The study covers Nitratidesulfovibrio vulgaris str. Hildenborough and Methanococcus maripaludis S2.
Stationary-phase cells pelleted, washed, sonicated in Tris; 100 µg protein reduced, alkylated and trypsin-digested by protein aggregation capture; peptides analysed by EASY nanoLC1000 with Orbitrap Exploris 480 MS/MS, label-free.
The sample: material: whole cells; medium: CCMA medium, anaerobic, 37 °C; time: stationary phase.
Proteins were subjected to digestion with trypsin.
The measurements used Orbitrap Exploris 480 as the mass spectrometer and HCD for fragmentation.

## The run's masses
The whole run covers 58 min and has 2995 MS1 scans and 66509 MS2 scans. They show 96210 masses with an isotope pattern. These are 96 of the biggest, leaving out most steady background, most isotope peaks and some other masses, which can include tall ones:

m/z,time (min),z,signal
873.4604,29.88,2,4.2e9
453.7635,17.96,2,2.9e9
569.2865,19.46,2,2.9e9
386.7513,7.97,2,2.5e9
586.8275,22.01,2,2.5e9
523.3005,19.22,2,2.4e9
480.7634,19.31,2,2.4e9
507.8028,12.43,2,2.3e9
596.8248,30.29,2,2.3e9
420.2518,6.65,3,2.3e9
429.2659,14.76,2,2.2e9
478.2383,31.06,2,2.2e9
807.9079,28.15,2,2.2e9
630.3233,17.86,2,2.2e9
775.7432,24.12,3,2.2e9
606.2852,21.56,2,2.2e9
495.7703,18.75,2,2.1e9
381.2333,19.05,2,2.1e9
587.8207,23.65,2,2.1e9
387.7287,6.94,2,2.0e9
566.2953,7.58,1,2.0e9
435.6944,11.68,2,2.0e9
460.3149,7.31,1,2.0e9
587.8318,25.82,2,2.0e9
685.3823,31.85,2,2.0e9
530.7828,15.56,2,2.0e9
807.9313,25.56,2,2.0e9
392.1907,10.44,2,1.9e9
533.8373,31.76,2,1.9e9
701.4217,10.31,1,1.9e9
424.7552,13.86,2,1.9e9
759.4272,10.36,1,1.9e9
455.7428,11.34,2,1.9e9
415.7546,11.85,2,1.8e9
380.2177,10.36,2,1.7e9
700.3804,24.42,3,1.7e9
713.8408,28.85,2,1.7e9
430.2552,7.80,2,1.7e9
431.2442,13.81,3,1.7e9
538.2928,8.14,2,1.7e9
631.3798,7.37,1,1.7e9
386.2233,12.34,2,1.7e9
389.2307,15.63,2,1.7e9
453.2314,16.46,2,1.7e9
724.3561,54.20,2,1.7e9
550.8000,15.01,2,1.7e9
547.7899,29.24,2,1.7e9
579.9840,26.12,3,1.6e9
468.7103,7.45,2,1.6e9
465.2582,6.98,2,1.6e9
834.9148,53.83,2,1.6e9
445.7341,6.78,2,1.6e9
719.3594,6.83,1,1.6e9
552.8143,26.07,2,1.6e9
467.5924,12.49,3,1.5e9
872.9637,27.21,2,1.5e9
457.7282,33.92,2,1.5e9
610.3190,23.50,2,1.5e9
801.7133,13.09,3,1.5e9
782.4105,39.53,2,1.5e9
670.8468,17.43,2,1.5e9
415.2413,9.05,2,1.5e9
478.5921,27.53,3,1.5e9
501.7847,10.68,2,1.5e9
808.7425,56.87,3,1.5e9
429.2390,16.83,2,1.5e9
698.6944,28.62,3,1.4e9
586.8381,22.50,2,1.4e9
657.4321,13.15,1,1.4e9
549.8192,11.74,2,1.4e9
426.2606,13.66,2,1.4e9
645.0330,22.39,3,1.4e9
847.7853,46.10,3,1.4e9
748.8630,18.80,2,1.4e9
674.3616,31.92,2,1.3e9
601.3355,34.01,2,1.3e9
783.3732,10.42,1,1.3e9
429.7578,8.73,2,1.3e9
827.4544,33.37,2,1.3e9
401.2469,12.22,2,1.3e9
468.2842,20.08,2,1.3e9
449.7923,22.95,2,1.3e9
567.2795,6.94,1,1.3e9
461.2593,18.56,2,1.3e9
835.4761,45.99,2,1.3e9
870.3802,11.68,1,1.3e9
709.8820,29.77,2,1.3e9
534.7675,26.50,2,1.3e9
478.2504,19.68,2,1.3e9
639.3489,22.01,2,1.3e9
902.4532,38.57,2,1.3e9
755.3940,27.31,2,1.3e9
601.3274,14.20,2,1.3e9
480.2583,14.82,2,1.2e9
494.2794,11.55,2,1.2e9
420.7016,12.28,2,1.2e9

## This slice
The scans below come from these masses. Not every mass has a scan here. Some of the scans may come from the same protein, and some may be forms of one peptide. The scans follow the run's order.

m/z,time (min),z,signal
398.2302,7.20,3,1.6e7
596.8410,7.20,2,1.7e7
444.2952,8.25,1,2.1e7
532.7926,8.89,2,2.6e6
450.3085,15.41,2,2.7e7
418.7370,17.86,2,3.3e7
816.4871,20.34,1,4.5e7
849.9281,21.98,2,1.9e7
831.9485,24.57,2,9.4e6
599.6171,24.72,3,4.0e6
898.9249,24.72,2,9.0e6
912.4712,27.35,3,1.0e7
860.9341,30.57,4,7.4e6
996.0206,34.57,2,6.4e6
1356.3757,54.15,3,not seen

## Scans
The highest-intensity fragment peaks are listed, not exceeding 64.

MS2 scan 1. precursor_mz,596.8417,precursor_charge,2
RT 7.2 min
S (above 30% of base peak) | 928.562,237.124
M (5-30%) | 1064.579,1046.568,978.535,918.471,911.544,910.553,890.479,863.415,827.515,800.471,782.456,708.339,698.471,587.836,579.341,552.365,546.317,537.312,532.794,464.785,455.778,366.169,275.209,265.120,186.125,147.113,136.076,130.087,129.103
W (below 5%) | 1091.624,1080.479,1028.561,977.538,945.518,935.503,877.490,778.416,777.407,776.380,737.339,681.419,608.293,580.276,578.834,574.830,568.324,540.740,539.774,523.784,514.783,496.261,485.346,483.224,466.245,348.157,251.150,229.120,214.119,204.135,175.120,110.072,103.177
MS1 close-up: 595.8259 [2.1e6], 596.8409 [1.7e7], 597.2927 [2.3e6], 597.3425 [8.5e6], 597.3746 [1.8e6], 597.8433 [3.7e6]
Fragment annotation: y1 = 147.113, y2 = 275.209, y4 = 485.346, y6 = 698.471, y7 = 827.515, y8 = 928.562, y8^2 = 464.785, y9 = 1091.624, y9^2 = 546.317, b2 = 265.120, b3 = 366.169, b6 = 708.339, b8 = 918.471, b9 = 1046.568, b9^2 = 523.784, y1-18 = 129.103, y1-17 = 130.087, y8-18 = 910.553, y8-17 = 911.544, y8-18^2 = 455.778, y9-18^2 = 537.312, b3-18 = 348.157, b9-18 = 1028.561, b9-18^2 = 514.783, a2 = 237.124, a8 = 890.479, precursor-18^2 = 587.836, Y immonium = 136.076
Leading candidate: TYTEGRPIKK [high, 99%]
Source protein: Efflux transporter, RND family, MFP subunit (DVU_0060, Q72G03, Nitratidesulfovibrio vulgaris)

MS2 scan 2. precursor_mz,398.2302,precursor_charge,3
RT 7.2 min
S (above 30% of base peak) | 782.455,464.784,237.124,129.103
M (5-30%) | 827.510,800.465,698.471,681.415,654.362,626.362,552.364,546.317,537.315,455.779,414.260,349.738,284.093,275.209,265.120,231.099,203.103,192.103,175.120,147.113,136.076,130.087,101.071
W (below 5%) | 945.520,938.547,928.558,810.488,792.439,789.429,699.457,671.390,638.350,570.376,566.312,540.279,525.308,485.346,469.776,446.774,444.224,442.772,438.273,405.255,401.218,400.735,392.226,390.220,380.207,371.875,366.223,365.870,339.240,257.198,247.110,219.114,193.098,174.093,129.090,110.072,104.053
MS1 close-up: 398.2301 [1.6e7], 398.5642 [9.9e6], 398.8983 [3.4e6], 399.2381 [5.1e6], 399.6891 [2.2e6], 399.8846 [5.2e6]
The same neutral mass as scan 1, in a different charge state and at about the same time. The peaks in common include that scan's y1, y2, y4, y6, y7, y8, y8^2 and y9^2.
Fragment annotation: y1 = 147.113, y2 = 275.209, y4 = 485.346, y6 = 698.471, y6^2 = 349.738, y7 = 827.510, y7^2 = 414.260, y8 = 928.558, y8^2 = 464.784, y9^2 = 546.317, b2 = 265.120, y1-18 = 129.103, y1-17 = 130.087, y2-18 = 257.198, y7-17 = 810.488, y7-18^2 = 405.255, y8-18^2 = 455.779, y9-18^2 = 537.315, b2-18 = 247.110, a2 = 237.124, precursor-18^3 = 392.226, int(TE-28) = 203.103, int(TE) = 231.099, int(PIK) = 339.240, int(TEGR) = 444.224, Y immonium = 136.076
Leading candidate: TYTEGRPIKK [high, 99%]
Source protein: Efflux transporter, RND family, MFP subunit (DVU_0060, Q72G03, Nitratidesulfovibrio vulgaris)

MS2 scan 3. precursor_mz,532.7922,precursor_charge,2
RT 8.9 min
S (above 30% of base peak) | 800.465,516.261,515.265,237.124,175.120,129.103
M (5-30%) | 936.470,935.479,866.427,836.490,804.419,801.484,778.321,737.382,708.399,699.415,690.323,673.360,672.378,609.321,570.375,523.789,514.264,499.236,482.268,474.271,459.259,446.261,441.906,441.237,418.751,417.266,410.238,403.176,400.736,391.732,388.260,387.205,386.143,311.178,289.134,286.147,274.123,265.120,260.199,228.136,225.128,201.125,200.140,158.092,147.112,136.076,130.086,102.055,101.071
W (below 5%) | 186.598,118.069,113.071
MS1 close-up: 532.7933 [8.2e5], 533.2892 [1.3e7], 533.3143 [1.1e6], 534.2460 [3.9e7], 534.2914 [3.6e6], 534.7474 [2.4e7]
Compared with scan 2, the neutral mass is about 128.10 Da lighter. Recurring here: scan 2's b2 and y1. Moved by the same mass, divided by the ion's charge: scan 2's y6 to 570.375 (y5 here), y7 to 699.415 (y6 here), y8 to 800.465 (y7 here), y8^2 to 400.736 (y7^2 here), y9^2 to 482.268 (y8^2 here).
Fragment annotation: y1 = 147.112, y2 = 260.199, y5 = 570.375, y6 = 699.415, y7 = 800.465, y7^2 = 400.736, y8^2 = 482.268, b2 = 265.120, y1-18 = 129.103, y1-17 = 130.086, y7-18^2 = 391.732, b6-18 = 690.323, a2 = 237.124, precursor-18^2 = 523.789, E immonium = 102.055, Y immonium = 136.076
Leading candidate: TYTEGRPIK [high, 99%]
Source protein: Efflux transporter, RND family, MFP subunit (DVU_0060, Q72G03, Nitratidesulfovibrio vulgaris)

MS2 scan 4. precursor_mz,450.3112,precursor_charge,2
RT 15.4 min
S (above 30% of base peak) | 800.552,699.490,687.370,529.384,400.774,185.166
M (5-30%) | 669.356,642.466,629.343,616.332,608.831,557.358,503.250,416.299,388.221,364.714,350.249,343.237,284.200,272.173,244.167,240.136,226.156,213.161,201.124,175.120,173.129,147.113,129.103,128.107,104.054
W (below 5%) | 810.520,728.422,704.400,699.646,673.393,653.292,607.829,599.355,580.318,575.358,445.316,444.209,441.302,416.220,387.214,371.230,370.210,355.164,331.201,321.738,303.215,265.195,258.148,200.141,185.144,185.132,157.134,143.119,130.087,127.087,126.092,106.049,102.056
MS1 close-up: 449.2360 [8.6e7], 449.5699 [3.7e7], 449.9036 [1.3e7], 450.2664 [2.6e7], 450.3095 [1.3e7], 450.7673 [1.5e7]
Fragment annotation: y1 = 175.120, y2 = 303.215, y3 = 416.299, y4 = 529.384, y4^2 = 265.195, y5 = 642.466, y5^2 = 321.738, y6 = 699.490, y6^2 = 350.249, y7^2 = 400.774, b2 = 201.124, b3 = 258.148, b4 = 371.230, b3-18 = 240.136, a2 = 173.129, a4 = 343.237, precursor-18^2 = 441.302, int(GIL) = 284.200
Leading candidate: VTGILLKR [fairly high, 90%]
Source protein: Efflux transporter, RND family, MFP subunit (DVU_0060, Q72G03, Nitratidesulfovibrio vulgaris)

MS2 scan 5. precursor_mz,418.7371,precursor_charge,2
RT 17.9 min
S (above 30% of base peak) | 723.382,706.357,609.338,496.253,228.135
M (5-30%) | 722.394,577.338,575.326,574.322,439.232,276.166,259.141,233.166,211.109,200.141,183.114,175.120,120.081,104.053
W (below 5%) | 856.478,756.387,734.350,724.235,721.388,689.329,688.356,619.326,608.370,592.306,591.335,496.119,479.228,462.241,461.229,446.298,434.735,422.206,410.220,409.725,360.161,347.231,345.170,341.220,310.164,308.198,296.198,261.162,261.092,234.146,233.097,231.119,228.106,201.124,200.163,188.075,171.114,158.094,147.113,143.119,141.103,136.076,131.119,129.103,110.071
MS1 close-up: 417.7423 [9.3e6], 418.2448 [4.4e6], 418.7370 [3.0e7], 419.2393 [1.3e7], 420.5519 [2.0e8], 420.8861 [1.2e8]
Fragment annotation: y1 = 175.120, y2 = 276.166, y3 = 439.232, y4 = 496.253, y5 = 609.338, y6 = 723.382, b2 = 228.135, b3 = 341.220, y1-17 = 158.094, y2-17 = 259.141, y3-17 = 422.206, y4-17 = 479.228, y5-17 = 592.306, y6-17 = 706.357, b2-17 = 211.109, a2 = 200.141, precursor-17^2 = 410.220, int(LG-28) = 143.119, int(LG) = 171.114, Y immonium = 136.076
Leading candidate: INLGYTR [high, 99%]
Source protein: Efflux transporter, RND family, MFP subunit (DVU_0060, Q72G03, Nitratidesulfovibrio vulgaris)

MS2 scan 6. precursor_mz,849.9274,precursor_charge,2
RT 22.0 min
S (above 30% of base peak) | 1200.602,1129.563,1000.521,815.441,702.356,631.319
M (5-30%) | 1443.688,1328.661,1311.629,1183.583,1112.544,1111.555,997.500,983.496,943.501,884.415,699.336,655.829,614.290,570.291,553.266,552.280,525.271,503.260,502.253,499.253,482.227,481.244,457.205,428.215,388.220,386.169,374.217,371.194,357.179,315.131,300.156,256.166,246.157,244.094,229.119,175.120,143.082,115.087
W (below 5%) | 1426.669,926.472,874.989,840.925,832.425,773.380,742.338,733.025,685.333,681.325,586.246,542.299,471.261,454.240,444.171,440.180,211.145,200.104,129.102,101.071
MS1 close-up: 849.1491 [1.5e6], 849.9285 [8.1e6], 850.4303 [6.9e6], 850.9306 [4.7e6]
Fragment annotation: y1 = 175.120, y2 = 246.157, y3 = 374.217, y4 = 503.260, y5 = 631.319, y6 = 702.356, y7 = 815.441, y8 = 943.501, y9 = 1000.521, y10 = 1129.563, y11 = 1200.602, y12 = 1328.661, y13 = 1443.688, b2 = 143.082, b3 = 256.166, b4 = 371.194, b5 = 499.253, b6 = 570.291, b7 = 699.336, b9 = 884.415, b10 = 997.500, y5-17 = 614.290, y6-17 = 685.333, y8-17 = 926.472, y9-17 = 983.496, y10-18 = 1111.555, y10-17 = 1112.544, y11-17 = 1183.583, y12-17 = 1311.629, y12-18^2 = 655.829, y13-17 = 1426.669, b5-18 = 481.244, b5-17 = 482.227, b6-18 = 552.280, b6-17 = 553.266, b7-18 = 681.325, a2 = 115.087, a5 = 471.261, a6 = 542.299, precursor-18^2 = 840.925, int(QA) = 200.104, int(LD) = 229.119, int(DQ) = 244.094, int(ALD) = 300.156, int(DQA) = 315.131, int(LDQ) = 357.179, int(QEQ) = 386.169, int(ALDQ) = 428.215, int(DQAE) = 444.171, int(AQEQ) = 457.205, Q immonium = 101.071
Leading candidate: AALDQAEGQLAQEQAR [high, 99%]
Source protein: Efflux transporter, RND family, MFP subunit (DVU_0060, Q72G03, Nitratidesulfovibrio vulgaris)

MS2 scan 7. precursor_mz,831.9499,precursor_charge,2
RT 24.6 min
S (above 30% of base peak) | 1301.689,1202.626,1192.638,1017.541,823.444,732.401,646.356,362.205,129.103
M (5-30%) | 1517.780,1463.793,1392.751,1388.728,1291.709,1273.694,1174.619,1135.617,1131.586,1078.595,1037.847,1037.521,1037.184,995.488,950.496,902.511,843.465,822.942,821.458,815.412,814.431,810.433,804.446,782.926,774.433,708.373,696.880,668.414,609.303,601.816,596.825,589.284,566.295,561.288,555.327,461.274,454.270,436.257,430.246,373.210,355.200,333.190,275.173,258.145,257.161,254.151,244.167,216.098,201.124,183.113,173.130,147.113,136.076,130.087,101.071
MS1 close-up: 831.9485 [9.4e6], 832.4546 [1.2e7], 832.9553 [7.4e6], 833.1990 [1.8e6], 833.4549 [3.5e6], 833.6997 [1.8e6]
Fragment annotation: y1 = 147.113, y2 = 275.173, y3 = 362.205, y4 = 461.274, y6 = 646.356, y9 = 995.488, y14^2 = 774.433, b5 = 555.327, b6 = 668.414, b8 = 902.511, b9 = 1017.541, b10 = 1131.586, b10^2 = 566.295, b11 = 1202.626, b11^2 = 601.816, b12 = 1301.689, b13 = 1388.728, y1-18 = 129.103, y1-17 = 130.087, y2-18 = 257.161, y2-17 = 258.145, a12 = 1273.694, precursor-18^2 = 822.942, precursor-17^2 = 823.444, int(SQ) = 216.098, Q immonium = 101.071, Y immonium = 136.076
Leading candidate: DRVLALYADNAVSQK [high, 98%]
Source protein: Efflux transporter, RND family, MFP subunit (DVU_0060, Q72G03, Nitratidesulfovibrio vulgaris)

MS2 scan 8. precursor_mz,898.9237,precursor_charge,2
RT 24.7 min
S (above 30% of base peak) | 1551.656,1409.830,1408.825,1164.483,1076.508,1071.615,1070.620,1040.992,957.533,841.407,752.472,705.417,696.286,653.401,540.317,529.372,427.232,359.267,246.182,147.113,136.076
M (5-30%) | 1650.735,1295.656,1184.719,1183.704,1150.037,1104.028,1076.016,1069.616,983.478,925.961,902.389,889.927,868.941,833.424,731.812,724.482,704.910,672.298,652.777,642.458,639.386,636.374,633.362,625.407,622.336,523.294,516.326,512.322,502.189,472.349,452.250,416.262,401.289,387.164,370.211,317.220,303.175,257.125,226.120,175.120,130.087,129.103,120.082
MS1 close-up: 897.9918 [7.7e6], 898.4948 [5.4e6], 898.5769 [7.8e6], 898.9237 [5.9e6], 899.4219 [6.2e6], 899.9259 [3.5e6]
Fragment annotation: y1 = 147.113, y2 = 246.182, y3 = 317.220, y7 = 633.362, y13 = 1295.656, y16^2 = 841.407, b3 = 387.164, b4 = 502.189, b6 = 672.298, b8 = 902.389, b10 = 1164.483, b15 = 1551.656, b16 = 1650.735, y1-18 = 129.103, y1-17 = 130.087, b12-18^2 = 652.777, b13-18^2 = 696.286, b14-18^2 = 731.812, precursor-18^2 = 889.927, F immonium = 120.082
Leading candidate: DRDDAVTEFDSASAAVK [high, 99%]
Source protein: Efflux transporter, RND family, MFP subunit (DVU_0060, Q72G03, Nitratidesulfovibrio vulgaris)

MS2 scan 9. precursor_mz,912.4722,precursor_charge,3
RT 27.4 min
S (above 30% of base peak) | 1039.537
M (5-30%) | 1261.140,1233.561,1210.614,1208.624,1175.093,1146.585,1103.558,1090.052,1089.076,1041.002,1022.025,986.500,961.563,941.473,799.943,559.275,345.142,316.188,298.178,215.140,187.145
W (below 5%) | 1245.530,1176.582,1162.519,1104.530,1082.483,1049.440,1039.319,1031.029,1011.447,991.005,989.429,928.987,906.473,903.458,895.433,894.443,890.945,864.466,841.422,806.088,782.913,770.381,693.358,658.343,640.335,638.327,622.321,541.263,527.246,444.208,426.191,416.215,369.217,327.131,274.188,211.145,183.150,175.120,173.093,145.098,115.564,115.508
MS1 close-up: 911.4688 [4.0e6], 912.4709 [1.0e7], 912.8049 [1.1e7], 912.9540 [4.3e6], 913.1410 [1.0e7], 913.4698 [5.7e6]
Fragment annotation: y1 = 175.120, y2 = 274.188, y14^2 = 782.913, y16^2 = 890.945, y17^2 = 941.473, y18^2 = 991.005, y19^2 = 1039.537, y20^2 = 1089.076, y21^2 = 1146.585, y22^2 = 1175.093, y23^2 = 1210.614, y24^2 = 1261.140, b2 = 215.140, b3 = 316.188, b6 = 559.275, b7 = 658.343, y19-17^2 = 1031.029, b3-18 = 298.178, b4-18 = 369.217, b6-18 = 541.263, b7-18 = 640.335, a2 = 187.145, precursor-18^3 = 906.473, int(TA-28) = 145.098, int(TA) = 173.093, int(TAGD) = 345.142
Leading candidate: TITAGDVPVTSEYVAQTAGSREVEVR [high, 99%]
Source protein: Efflux transporter, RND family, MFP subunit (DVU_0060, Q72G03, Nitratidesulfovibrio vulgaris)
Looks chimeric with: MLPHPEDNDLAPLYADEEPATRPDPPITAVHAR [z=4] - y9 = 961.563, b9 = 1049.440, b10 = 1162.519, b11 = 1233.561

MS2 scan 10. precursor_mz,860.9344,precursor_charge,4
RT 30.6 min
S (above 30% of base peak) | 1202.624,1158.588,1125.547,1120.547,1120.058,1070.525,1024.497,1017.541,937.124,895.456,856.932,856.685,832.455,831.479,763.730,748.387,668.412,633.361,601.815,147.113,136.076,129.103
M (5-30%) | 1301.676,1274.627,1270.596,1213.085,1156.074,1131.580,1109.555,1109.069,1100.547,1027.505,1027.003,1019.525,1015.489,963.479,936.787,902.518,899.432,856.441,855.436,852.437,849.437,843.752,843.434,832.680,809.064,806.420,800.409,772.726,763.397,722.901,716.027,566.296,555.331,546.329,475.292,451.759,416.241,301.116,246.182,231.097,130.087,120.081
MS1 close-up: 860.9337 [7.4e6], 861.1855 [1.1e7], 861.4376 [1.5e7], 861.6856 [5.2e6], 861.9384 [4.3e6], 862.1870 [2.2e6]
Relative to scan 8, this peptide measures about 1643.88 Da heavier. The peaks in common include scan 8's y1, y2 and y7.
Fragment annotation: y1 = 147.113, y2 = 246.182, y5 = 475.292, y6 = 546.329, y7 = 633.361, y8 = 748.387, y9 = 895.456, y10 = 1024.497, y11 = 1125.547, y19^2 = 1027.003, y20^2 = 1070.525, y21^2 = 1120.058, b5 = 555.331, b6 = 668.412, b7 = 831.479, b7^2 = 416.241, b8 = 902.518, b8^2 = 451.759, b9 = 1017.541, b10 = 1131.580, b10^2 = 566.296, b11 = 1202.624, b11^2 = 601.815, b12 = 1301.676, b19^3 = 716.027, b20^2 = 1109.069, b21^2 = 1158.588, b21^3 = 772.726, b22^3 = 806.420, b23^3 = 849.437, b25^3 = 936.787, y1-18 = 129.103, y1-17 = 130.087, b20-17^2 = 1100.547, precursor-18^4 = 856.441, precursor-17^4 = 856.685, int(TE) = 231.097, int(ADN) = 301.116, F immonium = 120.081, Y immonium = 136.076, precursor-17^4 isotope = 856.932, b25^3 isotope = 937.124, y19^2 isotope = 1027.505
Leading candidate: DRVLALYADNAVSQKDRDDAVTEFDSASAAVK [high, 99%]
Source protein: Efflux transporter, RND family, MFP subunit (DVU_0060, Q72G03, Nitratidesulfovibrio vulgaris)

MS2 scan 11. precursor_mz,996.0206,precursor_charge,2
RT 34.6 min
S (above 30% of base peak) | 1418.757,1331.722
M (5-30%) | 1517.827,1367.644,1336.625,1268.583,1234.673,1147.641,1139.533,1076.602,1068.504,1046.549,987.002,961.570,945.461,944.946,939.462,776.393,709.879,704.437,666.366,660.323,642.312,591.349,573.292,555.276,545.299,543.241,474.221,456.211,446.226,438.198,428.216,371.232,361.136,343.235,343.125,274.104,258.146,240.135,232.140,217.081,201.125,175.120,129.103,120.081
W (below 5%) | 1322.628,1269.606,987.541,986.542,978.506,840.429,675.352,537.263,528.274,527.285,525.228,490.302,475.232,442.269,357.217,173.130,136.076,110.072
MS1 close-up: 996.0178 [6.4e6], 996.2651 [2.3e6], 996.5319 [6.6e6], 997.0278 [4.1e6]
Fragment annotation: y1 = 175.120, y4 = 490.302, y5 = 591.349, y6 = 704.437, y9 = 961.570, y10 = 1076.602, y11 = 1147.641, y12 = 1234.673, y13 = 1331.722, y13^2 = 666.366, y14 = 1418.757, y14^2 = 709.879, y15 = 1517.827, b2 = 217.081, b3 = 274.104, b4 = 361.136, b5 = 474.221, b6 = 573.292, b7 = 660.323, b4-18 = 343.125, b5-18 = 456.211, b6-18 = 555.276, b7-18 = 642.312, b14-18 = 1269.606, a5 = 446.226, a6 = 545.299, int(GSLV) = 357.217
Leading candidate: SEGSLVSPSADGSLLTTITR [high, 99%]
Source protein: Efflux transporter, RND family, MFP subunit (DVU_0060, Q72G03, Nitratidesulfovibrio vulgaris)
Looks chimeric with: LSGILAFSEKPLVSSDFKGDPHSSIVEAEYTTVQDGR [z=4] - b2 = 201.125, y2 = 232.140, b3 = 258.146, b4 = 371.232, y4 = 475.232, y7 = 776.393, y8 = 939.462, y9 = 1068.504, y10 = 1139.533, y11 = 1268.583, y12 = 1367.644

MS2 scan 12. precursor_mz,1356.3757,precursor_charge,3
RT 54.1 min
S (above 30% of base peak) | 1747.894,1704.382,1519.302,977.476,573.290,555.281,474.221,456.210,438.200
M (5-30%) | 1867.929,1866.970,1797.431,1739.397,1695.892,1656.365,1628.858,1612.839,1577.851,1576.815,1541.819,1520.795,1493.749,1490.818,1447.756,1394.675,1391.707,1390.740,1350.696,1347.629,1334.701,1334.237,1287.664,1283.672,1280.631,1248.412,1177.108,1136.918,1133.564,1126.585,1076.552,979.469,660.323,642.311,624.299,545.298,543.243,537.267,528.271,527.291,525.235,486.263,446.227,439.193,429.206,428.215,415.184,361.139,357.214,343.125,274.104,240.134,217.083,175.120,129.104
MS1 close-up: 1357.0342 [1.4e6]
Compared with scan 11, this peptide measures about 2076.08 Da heavier. Shared peaks include that scan's b2, b3, b4, b5, b6, b7 and y1. Moved by the same mass, divided by the ion's charge: that scan's y13^2 to 1704.382 (y32^2 here), y14^2 to 1747.894 (y33^2 here).
Fragment annotation: y1 = 175.120, y9 = 977.476, y10 = 1076.552, y11 = 1133.564, y12 = 1280.631, y13 = 1394.675, y14 = 1493.749, y17 = 1866.970, y23^2 = 1283.672, y25^2 = 1390.740, y27^2 = 1490.818, y28^2 = 1519.302, y29^2 = 1576.815, y32^2 = 1704.382, y33^2 = 1747.894, y34^2 = 1797.431, b2 = 217.083, b3 = 274.104, b4 = 361.139, b5 = 474.221, b6 = 573.290, b7 = 660.323, b25^2 = 1287.664, y32-17^2 = 1695.892, y33-17^2 = 1739.397, b4-18 = 343.125, b5-18 = 456.210, b6-18 = 555.281, b7-18 = 642.311, a5 = 446.227, a6 = 545.298, precursor-17^3 = 1350.696, int(GSLV) = 357.214
Leading candidate: SEGSLVSPSADGSLLTTITRLDPLYVNFGVPGTEMSSLR [high, 99%]
Source protein: Efflux transporter, RND family, MFP subunit (DVU_0060, Q72G03, Nitratidesulfovibrio vulgaris)

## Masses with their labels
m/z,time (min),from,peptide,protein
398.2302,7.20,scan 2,TYTEGRPIKK,"Efflux transporter, RND family, MFP subunit (Q72G03)"
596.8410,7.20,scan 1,TYTEGRPIKK,"Efflux transporter, RND family, MFP subunit (Q72G03)"
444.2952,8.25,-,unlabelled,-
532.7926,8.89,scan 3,TYTEGRPIK,"Efflux transporter, RND family, MFP subunit (Q72G03)"
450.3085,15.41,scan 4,VTGILLKR,"Efflux transporter, RND family, MFP subunit (Q72G03)"
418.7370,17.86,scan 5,INLGYTR,"Efflux transporter, RND family, MFP subunit (Q72G03)"
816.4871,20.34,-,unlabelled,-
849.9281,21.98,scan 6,AALDQAEGQLAQEQAR,"Efflux transporter, RND family, MFP subunit (Q72G03)"
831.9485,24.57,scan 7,DRVLALYADNAVSQK,"Efflux transporter, RND family, MFP subunit (Q72G03)"
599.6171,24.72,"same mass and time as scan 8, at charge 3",DRDDAVTEFDSASAAVK,"Efflux transporter, RND family, MFP subunit (Q72G03)"
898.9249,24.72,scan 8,DRDDAVTEFDSASAAVK,"Efflux transporter, RND family, MFP subunit (Q72G03)"
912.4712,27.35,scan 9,TITAGDVPVTSEYVAQTAGSREVEVR,"Efflux transporter, RND family, MFP subunit (Q72G03)"
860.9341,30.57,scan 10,DRVLALYADNAVSQKDRDDAVTEFDSASAAVK,"Efflux transporter, RND family, MFP subunit (Q72G03)"
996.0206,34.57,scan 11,SEGSLVSPSADGSLLTTITR,"Efflux transporter, RND family, MFP subunit (Q72G03)"
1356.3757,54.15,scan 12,SEGSLVSPSADGSLLTTITRLDPLYVNFGVPGTEMSSLR,"Efflux transporter, RND family, MFP subunit (Q72G03)"

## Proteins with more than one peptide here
- Scans 1, 2, 3, 4, 5, 6, 7, 8, 9, 10, 11 and 12: 11 peptides of Efflux transporter, RND family, MFP subunit (DVU_0060, Q72G03, Nitratidesulfovibrio vulgaris). These scans cover residues 45-70, 73-90, 104-119, 128-159, 170-176 and 191-229 of its 394 residues.